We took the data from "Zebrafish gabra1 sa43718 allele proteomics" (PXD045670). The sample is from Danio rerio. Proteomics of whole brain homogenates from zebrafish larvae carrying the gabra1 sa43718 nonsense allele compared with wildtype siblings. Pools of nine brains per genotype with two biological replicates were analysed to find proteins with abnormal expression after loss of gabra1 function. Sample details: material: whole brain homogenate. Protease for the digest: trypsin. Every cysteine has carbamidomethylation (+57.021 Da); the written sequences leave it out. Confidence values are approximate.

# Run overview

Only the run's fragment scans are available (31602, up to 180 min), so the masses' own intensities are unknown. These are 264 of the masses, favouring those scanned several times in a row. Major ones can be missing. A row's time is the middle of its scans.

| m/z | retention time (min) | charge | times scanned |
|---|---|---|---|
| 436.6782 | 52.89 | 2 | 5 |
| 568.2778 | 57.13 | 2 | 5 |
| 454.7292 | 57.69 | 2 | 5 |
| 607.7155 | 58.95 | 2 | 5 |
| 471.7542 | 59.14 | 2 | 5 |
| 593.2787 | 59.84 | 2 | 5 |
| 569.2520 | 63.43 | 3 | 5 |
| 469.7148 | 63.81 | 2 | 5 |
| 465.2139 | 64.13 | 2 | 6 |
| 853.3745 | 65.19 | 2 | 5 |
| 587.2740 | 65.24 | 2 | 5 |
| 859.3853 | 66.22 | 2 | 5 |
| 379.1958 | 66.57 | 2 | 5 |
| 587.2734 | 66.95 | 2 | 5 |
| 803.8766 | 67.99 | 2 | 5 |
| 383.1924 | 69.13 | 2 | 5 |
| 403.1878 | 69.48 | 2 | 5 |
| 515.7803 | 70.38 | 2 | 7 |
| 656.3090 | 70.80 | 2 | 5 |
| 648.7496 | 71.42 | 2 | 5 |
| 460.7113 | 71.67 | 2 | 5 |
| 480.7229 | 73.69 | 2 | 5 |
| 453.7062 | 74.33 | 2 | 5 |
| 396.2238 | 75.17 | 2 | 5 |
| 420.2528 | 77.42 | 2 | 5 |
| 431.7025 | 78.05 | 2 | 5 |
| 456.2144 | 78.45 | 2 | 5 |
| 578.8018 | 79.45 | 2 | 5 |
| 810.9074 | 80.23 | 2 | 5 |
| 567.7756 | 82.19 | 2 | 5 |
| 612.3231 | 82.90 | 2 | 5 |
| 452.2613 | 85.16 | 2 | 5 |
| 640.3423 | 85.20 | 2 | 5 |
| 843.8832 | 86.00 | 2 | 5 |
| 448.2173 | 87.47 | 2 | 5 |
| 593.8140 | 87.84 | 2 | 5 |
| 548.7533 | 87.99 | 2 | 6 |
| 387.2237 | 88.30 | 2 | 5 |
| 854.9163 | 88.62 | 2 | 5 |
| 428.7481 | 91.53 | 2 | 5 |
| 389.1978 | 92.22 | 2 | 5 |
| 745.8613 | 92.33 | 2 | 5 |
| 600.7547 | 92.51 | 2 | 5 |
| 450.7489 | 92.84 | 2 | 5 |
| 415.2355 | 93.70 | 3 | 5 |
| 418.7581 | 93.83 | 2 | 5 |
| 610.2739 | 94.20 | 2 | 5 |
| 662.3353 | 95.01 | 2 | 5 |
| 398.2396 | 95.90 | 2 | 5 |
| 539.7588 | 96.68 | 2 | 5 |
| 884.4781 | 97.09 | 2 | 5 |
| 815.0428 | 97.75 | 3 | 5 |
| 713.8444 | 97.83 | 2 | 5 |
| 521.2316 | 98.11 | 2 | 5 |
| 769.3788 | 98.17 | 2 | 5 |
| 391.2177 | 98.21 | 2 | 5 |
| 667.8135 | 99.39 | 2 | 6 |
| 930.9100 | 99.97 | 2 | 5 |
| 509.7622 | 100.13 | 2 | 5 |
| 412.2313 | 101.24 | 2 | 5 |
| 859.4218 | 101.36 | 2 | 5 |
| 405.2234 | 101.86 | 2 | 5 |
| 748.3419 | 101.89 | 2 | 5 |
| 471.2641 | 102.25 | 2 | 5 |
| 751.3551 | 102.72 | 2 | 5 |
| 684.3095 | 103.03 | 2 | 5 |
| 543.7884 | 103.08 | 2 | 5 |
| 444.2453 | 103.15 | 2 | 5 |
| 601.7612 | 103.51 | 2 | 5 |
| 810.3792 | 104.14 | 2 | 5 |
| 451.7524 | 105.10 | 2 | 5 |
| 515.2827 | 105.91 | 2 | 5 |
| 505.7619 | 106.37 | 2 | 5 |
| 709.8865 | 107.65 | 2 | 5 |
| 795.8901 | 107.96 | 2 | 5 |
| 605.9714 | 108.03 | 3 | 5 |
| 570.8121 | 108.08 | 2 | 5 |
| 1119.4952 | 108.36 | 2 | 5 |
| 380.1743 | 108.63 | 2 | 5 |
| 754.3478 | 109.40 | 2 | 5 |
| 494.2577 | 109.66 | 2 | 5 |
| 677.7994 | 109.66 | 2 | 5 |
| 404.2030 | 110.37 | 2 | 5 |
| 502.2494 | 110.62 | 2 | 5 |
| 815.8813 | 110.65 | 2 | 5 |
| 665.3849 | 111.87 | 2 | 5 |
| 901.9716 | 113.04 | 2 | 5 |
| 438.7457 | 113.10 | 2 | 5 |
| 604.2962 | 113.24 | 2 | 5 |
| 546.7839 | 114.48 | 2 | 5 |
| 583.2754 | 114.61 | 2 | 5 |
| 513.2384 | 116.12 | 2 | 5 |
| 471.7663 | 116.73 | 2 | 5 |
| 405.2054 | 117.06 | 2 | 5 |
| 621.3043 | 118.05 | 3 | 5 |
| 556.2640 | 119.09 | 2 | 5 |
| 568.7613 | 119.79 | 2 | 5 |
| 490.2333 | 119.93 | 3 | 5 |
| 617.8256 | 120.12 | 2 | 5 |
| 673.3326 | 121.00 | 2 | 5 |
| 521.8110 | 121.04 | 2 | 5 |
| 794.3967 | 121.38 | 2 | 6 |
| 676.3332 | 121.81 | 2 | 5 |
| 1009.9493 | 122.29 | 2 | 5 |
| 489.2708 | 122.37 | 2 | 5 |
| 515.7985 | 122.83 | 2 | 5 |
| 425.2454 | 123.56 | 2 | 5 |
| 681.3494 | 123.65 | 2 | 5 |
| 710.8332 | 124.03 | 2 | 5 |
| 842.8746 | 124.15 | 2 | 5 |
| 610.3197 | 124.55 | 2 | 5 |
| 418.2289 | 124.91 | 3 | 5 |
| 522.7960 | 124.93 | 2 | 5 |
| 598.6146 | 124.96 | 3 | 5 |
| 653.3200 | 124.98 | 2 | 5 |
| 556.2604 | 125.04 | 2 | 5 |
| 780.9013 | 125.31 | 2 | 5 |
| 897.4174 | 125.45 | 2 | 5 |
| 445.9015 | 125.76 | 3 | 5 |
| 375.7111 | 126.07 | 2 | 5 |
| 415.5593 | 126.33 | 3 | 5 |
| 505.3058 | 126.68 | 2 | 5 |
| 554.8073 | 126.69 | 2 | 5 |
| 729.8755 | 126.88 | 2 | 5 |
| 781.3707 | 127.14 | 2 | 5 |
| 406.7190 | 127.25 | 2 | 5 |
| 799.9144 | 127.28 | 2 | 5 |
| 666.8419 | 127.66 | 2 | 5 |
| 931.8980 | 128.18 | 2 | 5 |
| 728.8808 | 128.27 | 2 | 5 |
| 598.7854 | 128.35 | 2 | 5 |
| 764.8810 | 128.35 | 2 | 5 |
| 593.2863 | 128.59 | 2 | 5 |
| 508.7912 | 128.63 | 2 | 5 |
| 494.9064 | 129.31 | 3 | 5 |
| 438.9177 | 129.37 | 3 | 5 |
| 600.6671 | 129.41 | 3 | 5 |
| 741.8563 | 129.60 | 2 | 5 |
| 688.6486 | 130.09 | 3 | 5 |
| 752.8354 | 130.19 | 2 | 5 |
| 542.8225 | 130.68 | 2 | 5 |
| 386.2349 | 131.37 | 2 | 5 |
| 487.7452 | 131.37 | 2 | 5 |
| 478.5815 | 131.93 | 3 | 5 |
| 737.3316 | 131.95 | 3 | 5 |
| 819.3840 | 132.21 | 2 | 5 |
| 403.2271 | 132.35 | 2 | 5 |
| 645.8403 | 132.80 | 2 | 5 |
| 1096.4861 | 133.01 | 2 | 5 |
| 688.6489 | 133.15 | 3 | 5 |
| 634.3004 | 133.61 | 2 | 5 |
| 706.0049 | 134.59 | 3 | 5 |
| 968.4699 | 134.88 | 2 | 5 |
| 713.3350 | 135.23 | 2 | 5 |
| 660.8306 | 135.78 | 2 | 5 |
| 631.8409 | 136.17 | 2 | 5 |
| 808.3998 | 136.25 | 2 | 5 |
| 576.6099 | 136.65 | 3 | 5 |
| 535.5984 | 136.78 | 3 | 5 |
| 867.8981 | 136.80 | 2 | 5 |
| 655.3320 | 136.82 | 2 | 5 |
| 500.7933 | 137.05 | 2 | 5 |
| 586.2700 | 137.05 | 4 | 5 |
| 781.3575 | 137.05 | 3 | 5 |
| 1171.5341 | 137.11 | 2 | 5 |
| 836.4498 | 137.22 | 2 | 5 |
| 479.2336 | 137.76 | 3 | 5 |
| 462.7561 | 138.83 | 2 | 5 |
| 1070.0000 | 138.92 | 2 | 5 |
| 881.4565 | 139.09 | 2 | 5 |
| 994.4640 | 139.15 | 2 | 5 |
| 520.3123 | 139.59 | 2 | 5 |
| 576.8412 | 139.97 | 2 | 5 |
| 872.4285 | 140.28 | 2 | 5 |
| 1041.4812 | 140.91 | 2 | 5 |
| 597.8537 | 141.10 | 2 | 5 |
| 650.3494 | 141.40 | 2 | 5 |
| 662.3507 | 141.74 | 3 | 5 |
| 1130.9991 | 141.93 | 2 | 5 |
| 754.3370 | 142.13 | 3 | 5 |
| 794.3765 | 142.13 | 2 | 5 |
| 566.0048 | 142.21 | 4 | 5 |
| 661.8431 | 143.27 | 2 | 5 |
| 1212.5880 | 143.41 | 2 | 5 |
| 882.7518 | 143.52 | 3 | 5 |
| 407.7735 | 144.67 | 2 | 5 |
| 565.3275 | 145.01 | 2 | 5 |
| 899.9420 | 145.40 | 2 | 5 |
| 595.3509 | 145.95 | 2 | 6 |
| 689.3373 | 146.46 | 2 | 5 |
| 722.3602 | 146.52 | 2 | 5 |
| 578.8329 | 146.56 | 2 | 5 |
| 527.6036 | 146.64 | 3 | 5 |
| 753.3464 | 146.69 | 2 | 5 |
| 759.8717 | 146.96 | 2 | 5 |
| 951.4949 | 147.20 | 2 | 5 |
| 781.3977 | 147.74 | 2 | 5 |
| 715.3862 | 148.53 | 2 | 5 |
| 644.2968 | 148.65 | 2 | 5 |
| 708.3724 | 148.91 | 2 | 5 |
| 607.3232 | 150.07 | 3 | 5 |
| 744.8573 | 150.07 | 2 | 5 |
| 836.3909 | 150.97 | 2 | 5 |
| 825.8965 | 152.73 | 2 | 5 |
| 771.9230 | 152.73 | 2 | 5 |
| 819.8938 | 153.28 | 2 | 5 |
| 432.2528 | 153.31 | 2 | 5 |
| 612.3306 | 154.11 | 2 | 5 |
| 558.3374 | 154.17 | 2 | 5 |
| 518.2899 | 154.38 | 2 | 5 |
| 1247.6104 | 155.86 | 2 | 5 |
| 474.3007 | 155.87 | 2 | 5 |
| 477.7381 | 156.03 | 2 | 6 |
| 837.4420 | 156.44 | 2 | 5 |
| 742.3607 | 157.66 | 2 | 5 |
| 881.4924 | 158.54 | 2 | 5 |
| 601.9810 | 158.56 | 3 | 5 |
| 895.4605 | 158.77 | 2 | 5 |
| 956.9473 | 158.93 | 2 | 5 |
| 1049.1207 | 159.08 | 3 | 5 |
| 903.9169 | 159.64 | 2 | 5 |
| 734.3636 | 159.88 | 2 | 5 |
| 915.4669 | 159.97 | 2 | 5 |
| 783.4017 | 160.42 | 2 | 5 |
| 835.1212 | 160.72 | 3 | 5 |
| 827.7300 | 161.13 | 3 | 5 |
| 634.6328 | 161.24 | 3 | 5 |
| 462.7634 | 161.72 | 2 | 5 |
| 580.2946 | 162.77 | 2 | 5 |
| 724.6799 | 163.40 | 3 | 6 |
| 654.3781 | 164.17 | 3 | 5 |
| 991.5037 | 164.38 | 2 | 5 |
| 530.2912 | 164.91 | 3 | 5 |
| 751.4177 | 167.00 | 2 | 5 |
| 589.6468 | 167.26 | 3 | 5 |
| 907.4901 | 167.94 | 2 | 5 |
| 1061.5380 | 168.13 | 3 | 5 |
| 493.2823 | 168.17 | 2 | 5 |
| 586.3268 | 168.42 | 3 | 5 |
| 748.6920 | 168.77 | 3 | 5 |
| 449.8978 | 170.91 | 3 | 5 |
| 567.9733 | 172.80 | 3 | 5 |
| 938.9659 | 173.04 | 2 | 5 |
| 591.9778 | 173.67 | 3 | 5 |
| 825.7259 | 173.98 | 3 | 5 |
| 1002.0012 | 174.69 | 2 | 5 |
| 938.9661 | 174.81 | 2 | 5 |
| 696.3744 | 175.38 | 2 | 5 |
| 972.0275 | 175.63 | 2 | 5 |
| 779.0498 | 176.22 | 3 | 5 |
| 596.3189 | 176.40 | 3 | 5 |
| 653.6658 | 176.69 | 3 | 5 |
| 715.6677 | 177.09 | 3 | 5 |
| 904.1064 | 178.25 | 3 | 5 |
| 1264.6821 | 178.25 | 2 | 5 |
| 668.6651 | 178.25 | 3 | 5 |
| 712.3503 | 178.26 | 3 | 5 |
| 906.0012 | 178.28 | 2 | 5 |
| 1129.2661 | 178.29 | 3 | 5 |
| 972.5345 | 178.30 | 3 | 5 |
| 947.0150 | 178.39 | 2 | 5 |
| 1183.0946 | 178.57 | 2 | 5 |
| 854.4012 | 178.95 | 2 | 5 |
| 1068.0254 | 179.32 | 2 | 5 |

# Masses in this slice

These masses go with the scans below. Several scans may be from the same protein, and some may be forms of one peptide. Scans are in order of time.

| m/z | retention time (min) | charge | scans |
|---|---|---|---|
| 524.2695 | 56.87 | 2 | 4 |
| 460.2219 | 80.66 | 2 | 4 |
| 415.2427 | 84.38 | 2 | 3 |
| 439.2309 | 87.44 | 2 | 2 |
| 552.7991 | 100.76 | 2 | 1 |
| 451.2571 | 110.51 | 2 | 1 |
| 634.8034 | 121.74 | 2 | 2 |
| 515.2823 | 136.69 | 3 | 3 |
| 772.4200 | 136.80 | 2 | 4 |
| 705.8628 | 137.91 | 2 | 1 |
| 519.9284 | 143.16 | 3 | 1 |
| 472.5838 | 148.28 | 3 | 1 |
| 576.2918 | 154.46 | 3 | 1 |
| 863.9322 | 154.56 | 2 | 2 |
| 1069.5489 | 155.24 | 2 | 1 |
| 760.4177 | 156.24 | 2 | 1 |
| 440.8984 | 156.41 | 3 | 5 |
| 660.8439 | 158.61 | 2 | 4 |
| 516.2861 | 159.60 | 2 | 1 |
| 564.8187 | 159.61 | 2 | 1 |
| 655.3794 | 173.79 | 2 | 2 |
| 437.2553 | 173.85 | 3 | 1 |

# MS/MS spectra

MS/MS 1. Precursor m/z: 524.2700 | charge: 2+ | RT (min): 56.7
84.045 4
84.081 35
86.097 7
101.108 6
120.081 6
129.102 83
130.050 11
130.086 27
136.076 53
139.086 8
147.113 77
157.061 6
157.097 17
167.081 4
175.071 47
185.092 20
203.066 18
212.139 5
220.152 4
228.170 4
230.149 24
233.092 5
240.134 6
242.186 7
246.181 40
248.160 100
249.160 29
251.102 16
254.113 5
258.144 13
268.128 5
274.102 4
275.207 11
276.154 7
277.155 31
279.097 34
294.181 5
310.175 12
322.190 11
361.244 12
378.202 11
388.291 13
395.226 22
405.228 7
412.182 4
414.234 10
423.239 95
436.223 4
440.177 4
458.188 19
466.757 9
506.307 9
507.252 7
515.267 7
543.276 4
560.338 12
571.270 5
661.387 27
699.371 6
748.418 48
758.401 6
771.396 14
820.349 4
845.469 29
Interpreted peaks: y1 +K 147.11; y2 +K 275.21; y3 +I 388.29; y5 +GD 560.34; y6 +T 661.39; y7 +S 748.42; y8 +P 845.47; y8++ 423.24; y9++ +S 466.76; b2 +DS 203.07; y1-H2O 129.10; y1-NH3 130.09; y6-H2O++ 322.19; y8-H2O++ 414.23; a2 175.07; parent-H2O++ 515.27; int(TGD) 274.10; int(PSTGD) 458.19; int(PSTGDI) 571.27; immonium K-NH3 84.08; immonium L/I 86.10; immonium K 101.11
Call: DSPSTGDIKK [0.99]
From: Large ribosomal subunit protein P2 (rplp2b, A7E2K4)

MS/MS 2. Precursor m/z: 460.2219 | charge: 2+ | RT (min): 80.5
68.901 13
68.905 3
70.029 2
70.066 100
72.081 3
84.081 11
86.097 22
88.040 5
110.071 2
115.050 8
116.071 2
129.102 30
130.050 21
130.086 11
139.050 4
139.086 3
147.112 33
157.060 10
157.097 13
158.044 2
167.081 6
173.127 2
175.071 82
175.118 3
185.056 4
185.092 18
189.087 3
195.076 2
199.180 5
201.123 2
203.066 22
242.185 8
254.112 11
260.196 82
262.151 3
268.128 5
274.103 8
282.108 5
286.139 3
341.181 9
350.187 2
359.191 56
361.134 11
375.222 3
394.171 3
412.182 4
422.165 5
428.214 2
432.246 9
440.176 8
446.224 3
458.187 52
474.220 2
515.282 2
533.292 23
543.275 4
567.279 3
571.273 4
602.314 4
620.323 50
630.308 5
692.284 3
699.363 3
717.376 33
Against scan 1, this peptide measures about 128.10 Da lighter. The peaks in common include that scan's b2 and y1. Shifted by that mass: that scan's y3 to 260.20 (y2 here), y5 to 432.25 (y4 here), y6 to 533.29 (y5 here), y7 to 620.32 (y6 here), y8 to 717.38 (y7 here).
Interpreted peaks: y1 +K 147.11; y2 +I 260.20; y3 +D 375.22; y4 +G 432.25; y5 +T 533.29; y6 +S 620.32; y7 +P 717.38; y7++ 359.19; b2 +DS 203.07; y1-H2O 129.10; y1-NH3 130.09; y2-H2O 242.19; y5-H2O 515.28; y6-H2O 602.31; y7-H2O 699.36; y7-H2O++ 350.19; b2-H2O 185.06; b3-H2O 282.11; a1 88.04; a2 175.07; int(SP-CO) 157.10; int(SP-H2O) 167.08; int(SP) 185.09; int(ST) 189.09; int(PST-H2O) 268.13; int(TGD) 274.10; int(PST) 286.14; int(STGD) 361.13; int(PSTGD) 458.19; int(PSTGDI) 571.27; immonium P 70.07; immonium K-NH3 84.08; immonium L/I 86.10
Call: DSPSTGDIK [0.99]
From: Large ribosomal subunit protein P2 (rplp2b, A7E2K4)

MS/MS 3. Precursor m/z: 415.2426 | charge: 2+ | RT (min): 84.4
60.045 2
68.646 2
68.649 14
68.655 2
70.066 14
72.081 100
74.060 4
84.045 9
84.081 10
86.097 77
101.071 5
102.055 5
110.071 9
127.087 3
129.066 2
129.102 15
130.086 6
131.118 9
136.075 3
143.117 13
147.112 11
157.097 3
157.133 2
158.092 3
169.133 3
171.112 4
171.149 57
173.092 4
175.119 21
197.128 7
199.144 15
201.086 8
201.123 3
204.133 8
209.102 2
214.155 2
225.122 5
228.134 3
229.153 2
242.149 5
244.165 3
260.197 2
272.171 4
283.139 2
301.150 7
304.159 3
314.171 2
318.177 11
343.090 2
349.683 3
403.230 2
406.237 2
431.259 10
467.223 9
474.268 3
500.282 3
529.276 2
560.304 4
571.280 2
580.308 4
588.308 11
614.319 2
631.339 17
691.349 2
Interpreted peaks: y1 +K 147.11; y2 +G 204.13; y3 +N 318.18; y4 +L 431.26; y5 +E 560.30; y6 +A 631.34; b2 +VV 199.14; y1-H2O 129.10; y1-NH3 130.09; y3-NH3 301.15; y6-NH3 614.32; a2 171.15; parent-H2O++ 406.24; int(VA-CO) 143.12; int(VA) 171.11; int(AE-CO) 173.09; int(AE) 201.09; int(LN) 228.13; int(AEL) 314.17; immonium V 72.08; immonium E-H2O 84.05; immonium K-NH3 84.08; immonium L/I 86.10; immonium E 102.06
Call: VVAELNGK [0.99]
From: Large ribosomal subunit protein P2 (rplp2b, A7E2K4)

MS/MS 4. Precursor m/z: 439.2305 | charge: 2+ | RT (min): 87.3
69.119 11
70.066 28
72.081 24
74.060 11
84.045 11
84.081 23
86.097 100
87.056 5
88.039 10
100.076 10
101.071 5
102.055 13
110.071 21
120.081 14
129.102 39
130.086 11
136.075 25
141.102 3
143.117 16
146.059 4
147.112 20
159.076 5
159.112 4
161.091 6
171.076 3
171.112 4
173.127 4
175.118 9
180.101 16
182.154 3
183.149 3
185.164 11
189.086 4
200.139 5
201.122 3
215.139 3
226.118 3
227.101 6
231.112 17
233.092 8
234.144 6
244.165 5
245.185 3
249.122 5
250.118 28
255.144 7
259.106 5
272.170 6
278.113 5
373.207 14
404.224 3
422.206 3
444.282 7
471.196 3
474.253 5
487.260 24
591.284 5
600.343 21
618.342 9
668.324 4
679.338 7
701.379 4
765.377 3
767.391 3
Interpreted peaks: y1 +R 175.12; y2 +P 272.17; y4 +SQ 487.26; y5 +I 600.34; b2 +NY 278.11; y2-NH3 255.14; a1 87.06; a2 250.12; immonium P 70.07; immonium Q-NH3 84.05; immonium L/I 86.10; immonium Q 101.07; immonium Y 136.08
Call: NYISQPR [0.90]
From: a variant or close relative of Vacuolar proton pump subunit B (atp6v1b2, Q8QHA6)

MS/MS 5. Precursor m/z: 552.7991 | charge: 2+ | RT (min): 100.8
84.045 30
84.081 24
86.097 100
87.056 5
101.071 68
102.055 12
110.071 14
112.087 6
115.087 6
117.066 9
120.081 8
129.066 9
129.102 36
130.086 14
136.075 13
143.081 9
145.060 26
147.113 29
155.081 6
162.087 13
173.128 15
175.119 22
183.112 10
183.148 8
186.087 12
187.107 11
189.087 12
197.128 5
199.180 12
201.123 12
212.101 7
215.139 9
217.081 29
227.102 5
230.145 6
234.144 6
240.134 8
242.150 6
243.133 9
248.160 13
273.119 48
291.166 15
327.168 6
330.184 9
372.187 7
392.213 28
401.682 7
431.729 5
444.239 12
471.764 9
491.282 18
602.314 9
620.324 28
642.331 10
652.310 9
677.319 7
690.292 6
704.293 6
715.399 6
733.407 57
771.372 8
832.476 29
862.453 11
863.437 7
Interpreted peaks: y1 +K 147.11; y2 +S 234.14; y3 +G 291.17; y4 +T 392.21; y5 +V 491.28; y6 +E 620.32; y7 +L 733.41; y8 +V 832.48; b2 +SG 145.06; b3 +Q 273.12; b4 +V 372.19; y1-H2O 129.10; y1-NH3 130.09; y6-H2O 602.31; y7-H2O 715.40; y9-H2O++ 471.76; a2 117.07; int(VT-CO) 173.13; int(VT-H2O) 183.11; int(GQ) 186.09; int(VT) 201.12; int(LE-CO) 215.14; int(LE) 243.13; immonium E-H2O 84.05; immonium K-NH3 84.08; immonium L/I 86.10; immonium Q 101.07; immonium E 102.06
Call: SGQVLEVTGSK [0.99]
From: Vacuolar proton pump subunit B (atp6v1b2, Q8QHA6)

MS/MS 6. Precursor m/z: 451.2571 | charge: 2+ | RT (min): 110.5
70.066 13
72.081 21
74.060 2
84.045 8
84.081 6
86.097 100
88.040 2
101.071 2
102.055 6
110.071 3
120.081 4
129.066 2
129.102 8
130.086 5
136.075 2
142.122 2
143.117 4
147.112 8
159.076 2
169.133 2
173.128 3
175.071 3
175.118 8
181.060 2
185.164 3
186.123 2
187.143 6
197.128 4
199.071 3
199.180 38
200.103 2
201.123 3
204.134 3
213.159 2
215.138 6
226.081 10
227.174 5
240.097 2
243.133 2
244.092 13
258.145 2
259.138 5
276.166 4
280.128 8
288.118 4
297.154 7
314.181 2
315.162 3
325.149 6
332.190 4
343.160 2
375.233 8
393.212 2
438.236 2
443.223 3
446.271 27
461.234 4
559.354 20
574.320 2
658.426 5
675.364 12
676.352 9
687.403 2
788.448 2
Interpreted peaks: y1 +R 175.12; y2 +T 276.17; y3 +V 375.23; y4 +A 446.27; y5 +L 559.35; y6 +V 658.43; b2 +EN 244.09; b3 +V 343.16; y2-NH3 259.14; b2-H2O 226.08; b3-H2O 325.15; b4-H2O 438.24; a1 102.06; a3 315.16; int(VT-CO) 173.13; int(VL-CO) 185.16; int(VT) 201.12; int(VL) 213.16; immonium V 72.08; immonium T 74.06; immonium E-H2O 84.05; immonium L/I 86.10
Call: ENVLAVTR [0.99]
From: Vacuolar proton pump subunit B (atp6v1b2, Q8QHA6)

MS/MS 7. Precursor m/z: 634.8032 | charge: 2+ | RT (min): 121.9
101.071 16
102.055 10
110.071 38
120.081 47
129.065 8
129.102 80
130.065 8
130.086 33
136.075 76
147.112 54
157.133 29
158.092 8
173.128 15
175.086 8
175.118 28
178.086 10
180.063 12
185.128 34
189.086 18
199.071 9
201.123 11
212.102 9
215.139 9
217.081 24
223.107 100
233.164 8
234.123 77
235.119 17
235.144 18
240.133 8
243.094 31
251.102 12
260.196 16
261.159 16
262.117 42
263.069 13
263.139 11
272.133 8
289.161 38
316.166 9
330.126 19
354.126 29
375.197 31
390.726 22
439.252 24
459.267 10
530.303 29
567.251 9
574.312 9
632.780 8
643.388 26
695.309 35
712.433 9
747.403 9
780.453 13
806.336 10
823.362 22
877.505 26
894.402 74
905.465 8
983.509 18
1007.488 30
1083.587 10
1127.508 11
Interpreted peaks: y1 +R 175.12; y2 +N 289.16; y4 +YD 567.25; y6 +GA 695.31; y7 +Q 823.36; y8 +A 894.40; y9 +I 1007.49; b2 +NF 262.12; b3 +I 375.20; y1-NH3 158.09; y2-NH3 272.13; y7-NH3 806.34; a2 234.12; immonium Q 101.07; immonium F 120.08; immonium Y 136.08
Call: NFIAQGAYDNR [0.99]
From: a variant or close relative of Vacuolar proton pump subunit B (atp6v1b2, Q8QHA6)

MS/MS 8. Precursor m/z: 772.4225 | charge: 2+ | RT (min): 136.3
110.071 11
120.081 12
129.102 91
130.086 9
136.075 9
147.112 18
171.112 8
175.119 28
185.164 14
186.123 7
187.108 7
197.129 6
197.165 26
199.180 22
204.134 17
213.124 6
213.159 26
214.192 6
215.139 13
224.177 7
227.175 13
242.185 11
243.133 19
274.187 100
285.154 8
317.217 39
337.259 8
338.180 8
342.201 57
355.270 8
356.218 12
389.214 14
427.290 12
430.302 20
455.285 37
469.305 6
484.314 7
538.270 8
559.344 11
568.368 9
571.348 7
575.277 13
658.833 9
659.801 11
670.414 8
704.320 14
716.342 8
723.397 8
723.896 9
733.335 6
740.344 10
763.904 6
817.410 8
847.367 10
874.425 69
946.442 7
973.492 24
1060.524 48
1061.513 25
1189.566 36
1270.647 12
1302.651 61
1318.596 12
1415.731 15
Interpreted peaks: y1 +R 175.12; y2 +V 274.19; y3 +D 389.21; y5 +AD 575.28; y6 +E 704.32; y7 +I 817.41; y8 +G 874.43; y9 +V 973.49; y10 +S 1060.52; y11 +E 1189.57; y12 +L 1302.65; y13 +I 1415.73; b2 +KI 242.19; b3 +L 355.27; b4 +E 484.31; b5 +S 571.35; b6 +V 670.41; b12 1270.65; b2-H2O 224.18; b3-H2O 337.26; a2 214.19; parent-NH3++ 763.90; int(GI) 171.11; int(SV) 187.11; int(IL-CO) 199.18; int(LE-CO) 215.14; int(IL) 227.18; int(LE) 243.13; int(ILE) 356.22
Call: KILESVGIEADDVR [0.99]
From: Large ribosomal subunit protein P2 (rplp2b, A7E2K4)

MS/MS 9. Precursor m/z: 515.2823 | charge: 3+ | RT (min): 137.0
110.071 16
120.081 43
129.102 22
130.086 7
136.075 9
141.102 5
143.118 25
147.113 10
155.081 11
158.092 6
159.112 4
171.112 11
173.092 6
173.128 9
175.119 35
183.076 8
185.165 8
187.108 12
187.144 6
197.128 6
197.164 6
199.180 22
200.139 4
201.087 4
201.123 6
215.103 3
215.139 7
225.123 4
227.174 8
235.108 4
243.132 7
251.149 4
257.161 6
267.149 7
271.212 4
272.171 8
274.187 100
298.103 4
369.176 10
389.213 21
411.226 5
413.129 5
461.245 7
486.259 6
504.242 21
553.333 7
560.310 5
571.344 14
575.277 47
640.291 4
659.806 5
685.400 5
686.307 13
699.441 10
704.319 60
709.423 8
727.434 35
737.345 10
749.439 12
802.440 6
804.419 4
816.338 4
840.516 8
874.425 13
Same neutral mass as scan 8, at another charge. The peaks in common include that scan's b5, y1, y2, y3, y5, y6 and y8.
Interpreted peaks: y1 +R 175.12; y2 +V 274.19; y3 +D 389.21; y4 +D 504.24; y5 +A 575.28; y6 +E 704.32; y8 +GI 874.43; b5 571.34; b7 +VG 727.43; b8 +I 840.52; y1-NH3 158.09; y2-NH3 257.16; y6-H2O 686.31; b5-H2O 553.33; b7-H2O 709.42; a7 699.44; int(GI-CO) 143.12; int(SV-CO) 159.11; int(GI) 171.11; int(EA-CO) 173.09; int(EA-H2O) 183.08; int(SV) 187.11; int(IL-CO) 199.18; int(EA) 201.09; int(DV) 215.10; int(LE-CO) 215.14; int(LE-H2O) 225.12; int(IL) 227.17; int(LE) 243.13
Call: KILESVGIEADDVR [0.99]
From: Large ribosomal subunit protein P2 (rplp2b, A7E2K4)

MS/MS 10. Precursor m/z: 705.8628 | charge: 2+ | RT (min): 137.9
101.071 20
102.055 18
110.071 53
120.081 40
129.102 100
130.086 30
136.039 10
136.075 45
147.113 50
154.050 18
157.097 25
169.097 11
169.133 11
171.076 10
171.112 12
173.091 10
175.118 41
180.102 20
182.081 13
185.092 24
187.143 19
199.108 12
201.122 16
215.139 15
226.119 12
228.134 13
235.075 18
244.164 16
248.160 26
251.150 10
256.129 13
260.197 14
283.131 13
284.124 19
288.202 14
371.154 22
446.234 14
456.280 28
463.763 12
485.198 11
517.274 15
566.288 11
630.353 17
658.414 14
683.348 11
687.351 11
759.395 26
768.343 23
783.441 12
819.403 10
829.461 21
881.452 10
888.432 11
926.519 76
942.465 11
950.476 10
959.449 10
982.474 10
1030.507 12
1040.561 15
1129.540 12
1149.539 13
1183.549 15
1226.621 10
Interpreted peaks: y1 +K 147.11; y2 +T 248.16; y7 829.46; y8 +P 926.52; y8++ 463.76; y9 +N 1040.56; y11 +AD 1226.62; b2 +SP 185.09; b3 +A 256.13; b4 +D 371.15; b5 +N 485.20; y1-H2O 129.10; y1-NH3 130.09; a2 157.10; a3 228.13; int(PAD) 284.12; immonium E 102.06
Call: SPADNPPLEEITK [0.99]
From: Prostamide/prostaglandin F synthase (prxl2b, Q6NV24)

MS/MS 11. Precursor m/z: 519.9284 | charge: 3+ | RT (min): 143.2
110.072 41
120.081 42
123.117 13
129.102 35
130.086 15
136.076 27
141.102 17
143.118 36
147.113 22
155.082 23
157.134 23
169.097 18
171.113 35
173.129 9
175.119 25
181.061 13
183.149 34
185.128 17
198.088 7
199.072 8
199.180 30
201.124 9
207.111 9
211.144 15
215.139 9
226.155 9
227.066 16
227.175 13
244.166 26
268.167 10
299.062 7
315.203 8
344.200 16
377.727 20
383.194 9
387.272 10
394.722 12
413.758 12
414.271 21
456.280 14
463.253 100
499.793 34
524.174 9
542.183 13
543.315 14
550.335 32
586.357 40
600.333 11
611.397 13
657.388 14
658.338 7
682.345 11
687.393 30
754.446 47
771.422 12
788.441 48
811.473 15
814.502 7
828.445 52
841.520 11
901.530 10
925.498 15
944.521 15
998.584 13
Interpreted peaks: y1 +R 175.12; y3 +LV 387.27; y4 +Y 550.34; y5 +H 687.39; y5++ 344.20; y6 +T 788.44; y6++ 394.72; y7 +I 901.53; y8 +P 998.58; y8++ 499.79; y9++ +S 543.32; y11++ +GG 600.33; y6-NH3 771.42; b2-NH3 227.07; b6-H2O 542.18; immonium H 110.07; immonium Y 136.08
Call: QDDGGSPITHYLVR [0.99]
From: Neural cell adhesion molecule 1b isoform X1 (ncam1b, A0A8M3B0V3)

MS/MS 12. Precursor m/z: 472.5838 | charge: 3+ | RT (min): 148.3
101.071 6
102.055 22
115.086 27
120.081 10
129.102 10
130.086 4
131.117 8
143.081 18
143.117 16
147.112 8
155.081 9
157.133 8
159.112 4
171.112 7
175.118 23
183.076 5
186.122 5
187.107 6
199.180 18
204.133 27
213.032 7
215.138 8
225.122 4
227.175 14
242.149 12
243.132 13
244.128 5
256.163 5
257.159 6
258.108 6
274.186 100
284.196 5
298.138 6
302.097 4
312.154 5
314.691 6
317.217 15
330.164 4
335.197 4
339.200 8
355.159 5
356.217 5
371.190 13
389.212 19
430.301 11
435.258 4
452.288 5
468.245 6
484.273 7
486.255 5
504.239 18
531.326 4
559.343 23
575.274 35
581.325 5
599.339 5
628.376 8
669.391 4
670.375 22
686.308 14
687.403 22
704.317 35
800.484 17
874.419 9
Relative to scan 9, this peptide measures about 128.10 Da lighter. The peaks in common include that scan's y1, y2, y3, y4, y5, y6 and y8. Shifted by that mass: scan 9's b7 to 599.34 (b6 here).
Interpreted peaks: y1 +R 175.12; y2 +V 274.19; y3 +D 389.21; y4 +D 504.24; y5 +A 575.27; y6 +E 704.32; y8 +GI 874.42; b2 +IL 227.18; b3 +E 356.22; b6 +SVG 599.34; y2-NH3 257.16; y6-H2O 686.31; b6-H2O 581.33; a2 199.18; int(SVG) 244.13; int(ADD) 302.10; int(LES-H2O) 312.15; int(LES) 330.16; int(GIEA) 371.19; immonium E 102.06
Call: ILESVGIEADDVR [0.99]
From: Large ribosomal subunit protein P2 (rplp2b, A7E2K4)

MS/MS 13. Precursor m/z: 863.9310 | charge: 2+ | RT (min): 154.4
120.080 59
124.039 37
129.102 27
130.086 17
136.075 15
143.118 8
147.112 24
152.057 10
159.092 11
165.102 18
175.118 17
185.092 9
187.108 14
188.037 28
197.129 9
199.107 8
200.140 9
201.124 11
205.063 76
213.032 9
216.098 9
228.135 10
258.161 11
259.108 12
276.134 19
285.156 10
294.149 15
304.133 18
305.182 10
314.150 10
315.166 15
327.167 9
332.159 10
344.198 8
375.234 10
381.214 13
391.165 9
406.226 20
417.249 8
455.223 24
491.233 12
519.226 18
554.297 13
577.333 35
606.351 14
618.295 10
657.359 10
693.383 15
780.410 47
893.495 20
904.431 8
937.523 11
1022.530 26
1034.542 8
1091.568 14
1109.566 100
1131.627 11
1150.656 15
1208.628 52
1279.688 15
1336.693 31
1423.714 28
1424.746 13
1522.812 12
Interpreted peaks: y1 +K 147.11; y3 +GT 305.18; y4 +T 406.23; y6 +SL 606.35; y7 +S 693.38; y8 +S 780.41; y9 +I 893.50; y10 +E 1022.53; y11 +S 1109.57; y12 +V 1208.63; y13 +A 1279.69; y14 +G 1336.69; y15 +S 1423.71; y16 +V 1522.81; b2 +GM(ox) 205.06; b3 +V 304.13; b4 +S 391.17; b6 +GA 519.23; b7 +V 618.30; y1-H2O 129.10; y1-NH3 130.09; y11-H2O 1091.57; b4-CH4SO 327.17; b6-CH4SO 455.22; b7-CH4SO 554.30; a3 276.13; int(VS) 187.11; int(IS) 201.12; int(SGA) 216.10; int(GAV) 228.14; int(VSGA) 315.17
Call: GM(ox)VSGAVSEISSSLTGTK [0.99]
From: Vacuolar proton pump subunit B (atp6v1b2, Q8QHA6)

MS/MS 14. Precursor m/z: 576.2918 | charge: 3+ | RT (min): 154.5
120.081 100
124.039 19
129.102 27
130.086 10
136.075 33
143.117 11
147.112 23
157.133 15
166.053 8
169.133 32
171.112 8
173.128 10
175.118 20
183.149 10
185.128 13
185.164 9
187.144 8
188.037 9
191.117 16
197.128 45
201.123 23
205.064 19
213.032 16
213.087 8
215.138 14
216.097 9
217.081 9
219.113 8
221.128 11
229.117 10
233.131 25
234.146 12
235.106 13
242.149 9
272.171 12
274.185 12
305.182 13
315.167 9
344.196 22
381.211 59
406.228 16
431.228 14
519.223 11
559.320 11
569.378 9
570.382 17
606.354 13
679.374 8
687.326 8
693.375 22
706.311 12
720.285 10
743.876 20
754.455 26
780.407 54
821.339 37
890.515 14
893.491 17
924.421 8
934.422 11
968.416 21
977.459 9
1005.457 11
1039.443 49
Same neutral mass as scan 13, at another charge and at about the same time. The peaks in common include that scan's b2, b6, y1, y3, y4, y7, y8 and y9.
Interpreted peaks: y1 +K 147.11; y3 +GT 305.18; y4 +T 406.23; y7 +SSL 693.38; y8 +S 780.41; y9 +I 893.49; b2 +GM(ox) 205.06; b6 519.22; y1-H2O 129.10; y1-NH3 130.09
Call: GM(ox)VSGAVSEISSSLTGTK [0.99]
From: Vacuolar proton pump subunit B (atp6v1b2, Q8QHA6)

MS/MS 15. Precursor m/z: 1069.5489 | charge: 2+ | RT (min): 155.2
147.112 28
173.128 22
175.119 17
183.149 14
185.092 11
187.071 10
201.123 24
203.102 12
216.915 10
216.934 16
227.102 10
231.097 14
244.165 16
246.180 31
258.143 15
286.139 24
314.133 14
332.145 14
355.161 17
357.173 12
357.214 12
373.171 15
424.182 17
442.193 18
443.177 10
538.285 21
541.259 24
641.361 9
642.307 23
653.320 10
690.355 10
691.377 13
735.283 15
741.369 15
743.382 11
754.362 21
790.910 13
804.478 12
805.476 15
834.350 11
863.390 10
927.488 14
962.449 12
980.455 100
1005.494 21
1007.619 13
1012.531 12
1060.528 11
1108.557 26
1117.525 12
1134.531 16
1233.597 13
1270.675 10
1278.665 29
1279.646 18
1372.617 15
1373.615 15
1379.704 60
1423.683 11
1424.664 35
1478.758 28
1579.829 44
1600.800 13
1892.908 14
Interpreted peaks: y1 +K 147.11; y2 +V 246.18; y4 +YE 538.29; y6 +TD 754.36; y8 +PE 980.46; y9 +K 1108.56; y11 +GL 1278.67; y12 +T 1379.70; y12++ 690.36; y13 +V 1478.76; y14 +T 1579.83; b3 +DGL 286.14; b4 +S 373.17; b16 1600.80; b18 +YE 1892.91; y3-H2O 357.21; y8-H2O 962.45; b4-H2O 355.16; b5-H2O 442.19; b6-H2O 541.26; b7-H2O 642.31; b8-H2O 741.37; b11-H2O 1012.53; a3 258.14; parent-H2O++ 1060.53; int(LS-CO) 173.13; int(LS) 201.12; int(ET-CO) 203.10; int(PE) 227.10; int(ET) 231.10; int(PETD) 443.18; int(PETDYE) 735.28
Call: DGLSSVTVTGLKPETDYEVK [0.99]
From: Neural cell adhesion molecule 1b isoform X1 (ncam1b, A0A8M3B0V3)

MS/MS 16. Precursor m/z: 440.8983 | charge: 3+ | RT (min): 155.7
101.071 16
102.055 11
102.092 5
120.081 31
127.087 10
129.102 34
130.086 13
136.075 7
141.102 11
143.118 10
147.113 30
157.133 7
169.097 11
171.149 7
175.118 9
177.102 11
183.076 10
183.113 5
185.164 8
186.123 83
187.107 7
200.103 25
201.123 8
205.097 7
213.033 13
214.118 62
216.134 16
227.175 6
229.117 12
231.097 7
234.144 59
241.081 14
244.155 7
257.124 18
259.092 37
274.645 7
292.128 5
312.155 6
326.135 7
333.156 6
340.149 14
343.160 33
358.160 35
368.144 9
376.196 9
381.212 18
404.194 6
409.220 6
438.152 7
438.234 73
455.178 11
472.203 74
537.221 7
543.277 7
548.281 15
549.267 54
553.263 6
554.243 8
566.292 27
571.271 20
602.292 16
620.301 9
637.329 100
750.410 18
Interpreted peaks: y1 +K 147.11; y2 +S 234.14; y3 +F 381.21; y4 +G 438.23; y5 +Q 566.29; y6 +A 637.33; y7 +I 750.41; b2 +NV 214.12; b3 +E 343.16; b4 +E 472.20; b5 +V 571.27; y1-H2O 129.10; y1-NH3 130.09; y2-H2O 216.13; y5-H2O 548.28; y5-NH3 549.27; y5-H2O++ 274.65; y6-NH3 620.30; b3-NH3 326.14; b4-NH3 455.18; b5-H2O 553.26; b5-NH3 554.24; a2 186.12; a5 543.28; int(GF-CO) 177.10; int(AQ) 200.10; int(VE-CO) 201.12; int(GF) 205.10; int(VE) 229.12; int(EE-CO) 231.10; int(EE-H2O) 241.08; int(AQG) 257.12; int(EE) 259.09; int(GFS) 292.13; int(QGF) 333.16; int(VEE-H2O) 340.15; int(VEE) 358.16; int(AQGF) 404.19; immonium Q 101.07; immonium E 102.06; immonium F 120.08
Call: NVEEVIAQGFSK [0.99]
From: Large ribosomal subunit protein P2 (rplp2b, A7E2K4)

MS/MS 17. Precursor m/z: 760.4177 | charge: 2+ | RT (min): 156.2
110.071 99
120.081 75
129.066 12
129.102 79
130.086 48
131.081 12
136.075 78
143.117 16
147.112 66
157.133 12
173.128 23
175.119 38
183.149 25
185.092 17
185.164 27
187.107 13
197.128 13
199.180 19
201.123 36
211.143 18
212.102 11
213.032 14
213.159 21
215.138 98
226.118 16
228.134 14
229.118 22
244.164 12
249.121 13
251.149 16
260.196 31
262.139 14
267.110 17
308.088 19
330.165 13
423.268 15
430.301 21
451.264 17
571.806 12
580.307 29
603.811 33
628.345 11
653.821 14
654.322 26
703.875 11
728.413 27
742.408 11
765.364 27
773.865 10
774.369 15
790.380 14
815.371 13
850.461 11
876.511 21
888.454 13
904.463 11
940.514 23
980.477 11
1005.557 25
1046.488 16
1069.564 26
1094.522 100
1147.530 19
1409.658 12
Interpreted peaks: y1 +K 147.11; y2 +L 260.20; y4 +GL 430.30; y8 940.51; y9 +E 1069.56; y10++ +H 603.81; y12++ +SL 703.88; b2 +LS 201.12; b4 +LH 451.26; b5 +E 580.31; y1-H2O 129.10; y1-NH3 130.09; y8-CH4SO 876.51; y9-CH4SO 1005.56; a2 173.13; a4 423.27; parent-CH4SO++ 728.41; immonium H 110.07; immonium Y 136.08
Call: LSLHEYM(ox)SIGLLK [0.90]
From: Succinate--CoA ligase [ADP-forming] subunit beta, mitochondrial (sucla2, Q6PBI0)

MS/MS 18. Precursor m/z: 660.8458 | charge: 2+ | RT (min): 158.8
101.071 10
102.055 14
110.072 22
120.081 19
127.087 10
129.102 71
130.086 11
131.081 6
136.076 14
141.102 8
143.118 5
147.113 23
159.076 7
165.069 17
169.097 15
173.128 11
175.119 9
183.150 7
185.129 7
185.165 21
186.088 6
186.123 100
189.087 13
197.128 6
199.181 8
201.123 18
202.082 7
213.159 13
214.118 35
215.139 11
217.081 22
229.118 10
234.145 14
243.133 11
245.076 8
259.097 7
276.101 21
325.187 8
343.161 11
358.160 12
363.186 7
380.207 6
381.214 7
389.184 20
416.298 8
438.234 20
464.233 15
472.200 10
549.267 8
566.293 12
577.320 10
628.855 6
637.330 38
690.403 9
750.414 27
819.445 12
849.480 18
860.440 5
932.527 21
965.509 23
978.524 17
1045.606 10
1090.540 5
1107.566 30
The same neutral mass as scan 16, in a different charge state, but 3 min later. Shared peaks include scan 16's b4, y1, y2, y3, y4, y5, y6 and y7.
Interpreted peaks: y1 +K 147.11; y2 +S 234.15; y3 +F 381.21; y4 +G 438.23; y5 +Q 566.29; y6 +A 637.33; y7 +I 750.41; y8 +V 849.48; y9 +E 978.52; y10 +E 1107.57; b2 +NV 214.12; b3 +E 343.16; b4 +E 472.20; y1-H2O 129.10; y1-NH3 130.09; y5-NH3 549.27; y10-NH3 1090.54; a2 186.12; int(IA) 185.13; int(VI-CO) 185.17; int(QG) 186.09; int(VE-CO) 201.12; int(VI) 213.16; int(VE) 229.12; int(VEE) 358.16; immonium Q 101.07; immonium E 102.06; immonium F 120.08
Call: NVEEVIAQGFSK [0.99]
From: Large ribosomal subunit protein P2 (rplp2b, A7E2K4)

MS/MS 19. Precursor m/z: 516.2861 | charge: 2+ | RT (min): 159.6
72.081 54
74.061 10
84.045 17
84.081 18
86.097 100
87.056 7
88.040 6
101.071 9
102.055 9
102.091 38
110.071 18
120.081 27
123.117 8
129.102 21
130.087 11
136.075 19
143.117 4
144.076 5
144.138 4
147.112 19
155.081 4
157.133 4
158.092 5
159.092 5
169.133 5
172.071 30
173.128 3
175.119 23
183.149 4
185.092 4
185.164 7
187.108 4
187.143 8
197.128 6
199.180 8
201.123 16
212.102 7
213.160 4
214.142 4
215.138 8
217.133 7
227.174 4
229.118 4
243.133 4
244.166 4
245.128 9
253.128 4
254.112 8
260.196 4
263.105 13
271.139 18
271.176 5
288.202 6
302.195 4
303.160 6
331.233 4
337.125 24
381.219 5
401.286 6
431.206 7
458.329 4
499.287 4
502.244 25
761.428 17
Interpreted peaks: y1 +K 147.11; y2 +I 260.20; y3 +A 331.23; y6 +PFW 761.43; y6++ 381.22; b2 +NG 172.07; b3 +V 271.14; y1-H2O 129.10; y1-NH3 130.09; b3-H2O 253.13; b3-NH3 254.11; a1 87.06; a2 144.08; int(VP-CO) 169.13; int(VP) 197.13; int(PF-CO) 217.13; int(PF) 245.13; int(PFW) 431.21; int(PFWA) 502.24; immonium V 72.08; immonium K-NH3 84.08; immonium L/I 86.10; immonium F 120.08; immonium W 159.09
Call: NGVPFWAIK [0.98]
From: Cathepsin F (ctsf, F1RE14)

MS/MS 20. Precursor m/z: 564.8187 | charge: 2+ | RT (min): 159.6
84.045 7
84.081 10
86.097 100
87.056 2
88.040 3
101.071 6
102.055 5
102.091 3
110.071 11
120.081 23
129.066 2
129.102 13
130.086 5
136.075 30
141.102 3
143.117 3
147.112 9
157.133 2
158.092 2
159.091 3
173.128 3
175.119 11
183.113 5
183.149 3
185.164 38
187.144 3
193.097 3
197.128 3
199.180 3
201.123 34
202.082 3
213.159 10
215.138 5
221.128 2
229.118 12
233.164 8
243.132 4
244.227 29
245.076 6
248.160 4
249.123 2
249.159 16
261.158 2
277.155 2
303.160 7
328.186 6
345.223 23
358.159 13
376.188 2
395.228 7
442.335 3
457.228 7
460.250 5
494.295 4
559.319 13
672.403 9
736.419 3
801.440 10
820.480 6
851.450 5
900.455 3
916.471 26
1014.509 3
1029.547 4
Interpreted peaks: y1 +R 175.12; y3 +GL 345.22; y4 +D 460.25; y5 +V 559.32; y6 +I 672.40; y7 +E 801.44; y8 +D 916.47; y9 +L 1029.55; b2 +VL 213.16; b3 +D 328.19; b4 +E 457.23; y1-NH3 158.09; a2 185.16; int(LD-CO) 201.12; int(EI-CO) 215.14; int(LD) 229.12; int(EI) 243.13; int(DE) 245.08; int(LDE) 358.16; immonium E-H2O 84.05; immonium L/I 86.10; immonium D 88.04; immonium E 102.06
Call: VLDEIVDGLR [0.99]
From: Phenylalanine-4-hydroxylase (pah, Q6PHI7)

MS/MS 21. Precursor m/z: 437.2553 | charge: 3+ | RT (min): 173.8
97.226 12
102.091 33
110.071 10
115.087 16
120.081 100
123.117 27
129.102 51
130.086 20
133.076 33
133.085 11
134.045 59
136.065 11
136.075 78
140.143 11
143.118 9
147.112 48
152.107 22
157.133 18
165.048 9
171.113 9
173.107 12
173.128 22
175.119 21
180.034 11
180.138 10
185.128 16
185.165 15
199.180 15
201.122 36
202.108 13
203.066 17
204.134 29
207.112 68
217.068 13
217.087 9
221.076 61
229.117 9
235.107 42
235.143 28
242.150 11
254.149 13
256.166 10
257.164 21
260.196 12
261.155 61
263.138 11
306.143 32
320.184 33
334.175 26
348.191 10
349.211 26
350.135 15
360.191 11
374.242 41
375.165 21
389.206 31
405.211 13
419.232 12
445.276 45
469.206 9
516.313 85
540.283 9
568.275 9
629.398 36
Interpreted peaks: y1 +K 147.11; y2 +G 204.13; y3 +G 261.16; y4 +L 374.24; y5 +A 445.28; y6 +A 516.31; y7 +L 629.40; b2 +YV 263.14; b3 +A 334.18; b4 +A 405.21; b5 +Y 568.28; y1-H2O 129.10; y1-NH3 130.09; a2 235.14; a5 540.28; int(VAA) 242.15; int(LAA) 256.17; int(AAY) 306.14; int(AYL) 348.19; immonium Y 136.08
Call: YVAAYLLAALGGK [0.99]
From: Large ribosomal subunit protein P2 (rplp2b, A7E2K4)

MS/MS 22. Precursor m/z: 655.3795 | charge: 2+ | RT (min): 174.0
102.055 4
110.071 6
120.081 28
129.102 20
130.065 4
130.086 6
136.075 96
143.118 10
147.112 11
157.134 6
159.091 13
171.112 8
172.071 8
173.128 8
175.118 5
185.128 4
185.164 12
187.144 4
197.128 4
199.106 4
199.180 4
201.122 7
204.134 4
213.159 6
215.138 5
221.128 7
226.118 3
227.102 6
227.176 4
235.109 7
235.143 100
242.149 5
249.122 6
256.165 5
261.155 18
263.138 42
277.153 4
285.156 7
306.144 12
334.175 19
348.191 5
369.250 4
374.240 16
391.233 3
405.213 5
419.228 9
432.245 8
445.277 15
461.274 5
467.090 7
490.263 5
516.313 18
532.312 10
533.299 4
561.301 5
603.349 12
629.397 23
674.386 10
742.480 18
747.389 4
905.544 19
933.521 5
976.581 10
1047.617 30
Same neutral mass as scan 21, at another charge and at about the same time. The peaks in common include scan 21's b4, y1, y2, y3, y4, y5, y6 and y7.
Interpreted peaks: y1 +K 147.11; y2 +G 204.13; y3 +G 261.16; y4 +L 374.24; y5 +A 445.28; y6 +A 516.31; y7 +L 629.40; y8 +L 742.48; y9 +Y 905.54; y10 +A 976.58; y11 +A 1047.62; b2 +YV 263.14; b3 +A 334.18; b4 +A 405.21; y1-H2O 129.10; y1-NH3 130.09; a2 235.14; int(VA-CO) 143.12; int(LA-CO) 157.13; int(VA) 171.11; int(LA) 185.13; int(LL-CO) 199.18; int(LL) 227.18; int(AY) 235.11; int(VAA) 242.15; int(LAA) 256.17; int(YL) 277.15; int(AAY) 306.14; int(AYL) 348.19; int(LLAA) 369.25; int(AAYL) 419.23; int(AYLL) 461.27; immonium Y 136.08
Call: YVAAYLLAALGGK [0.99]
From: Large ribosomal subunit protein P2 (rplp2b, A7E2K4)

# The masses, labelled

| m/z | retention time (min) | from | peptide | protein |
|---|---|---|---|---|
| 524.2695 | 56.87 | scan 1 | DSPSTGDIKK | rplp2b |
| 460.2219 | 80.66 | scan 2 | DSPSTGDIK | rplp2b |
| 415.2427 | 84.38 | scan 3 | VVAELNGK | rplp2b |
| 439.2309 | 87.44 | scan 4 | NYISQPR | a variant or close relative of atp6v1b2 |
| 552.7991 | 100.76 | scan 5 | SGQVLEVTGSK | atp6v1b2 |
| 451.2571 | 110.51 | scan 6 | ENVLAVTR | atp6v1b2 |
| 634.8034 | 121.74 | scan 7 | NFIAQGAYDNR | a variant or close relative of atp6v1b2 |
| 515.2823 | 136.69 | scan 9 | KILESVGIEADDVR | rplp2b |
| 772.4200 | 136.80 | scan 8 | KILESVGIEADDVR | rplp2b |
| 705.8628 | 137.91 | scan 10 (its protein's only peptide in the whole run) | SPADNPPLEEITK | prxl2b (rests on one peptide) |
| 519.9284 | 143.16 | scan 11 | QDDGGSPITHYLVR | ncam1b |
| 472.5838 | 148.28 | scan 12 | ILESVGIEADDVR | rplp2b |
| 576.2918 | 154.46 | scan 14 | GM(ox)VSGAVSEISSSLTGTK | atp6v1b2 |
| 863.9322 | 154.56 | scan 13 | GM(ox)VSGAVSEISSSLTGTK | atp6v1b2 |
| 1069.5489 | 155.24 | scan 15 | DGLSSVTVTGLKPETDYEVK | ncam1b |
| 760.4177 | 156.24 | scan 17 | LSLHEYM(ox)SIGLLK | sucla2 |
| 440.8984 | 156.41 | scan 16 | NVEEVIAQGFSK | rplp2b |
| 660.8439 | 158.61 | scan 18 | NVEEVIAQGFSK | rplp2b |
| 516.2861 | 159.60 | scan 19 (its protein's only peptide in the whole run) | NGVPFWAIK | ctsf (rests on one peptide) |
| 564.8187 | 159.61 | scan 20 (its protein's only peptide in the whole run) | VLDEIVDGLR | pah (rests on one peptide) |
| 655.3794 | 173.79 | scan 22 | YVAAYLLAALGGK | rplp2b |
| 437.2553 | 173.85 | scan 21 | YVAAYLLAALGGK | rplp2b |

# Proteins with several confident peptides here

- Scans 1, 2, 3, 8, 9, 12, 16, 18, 21 and 22: 7 peptides of Large ribosomal subunit protein P2 (rplp2b, A7E2K4). These scans cover residues 3-38 and 42-61 of its 114 residues.
- Scans 4, 5, 6, 7, 13 and 14: 5 peptides of Vacuolar proton pump subunit B (atp6v1b2, Q8QHA6) or of its close relatives.
- Scans 11 and 15: 2 peptides of Neural cell adhesion molecule 1b isoform X1 (ncam1b, A0A8M3B0V3). These scans cover residues 567-586 and 651-664 of its 1054 residues.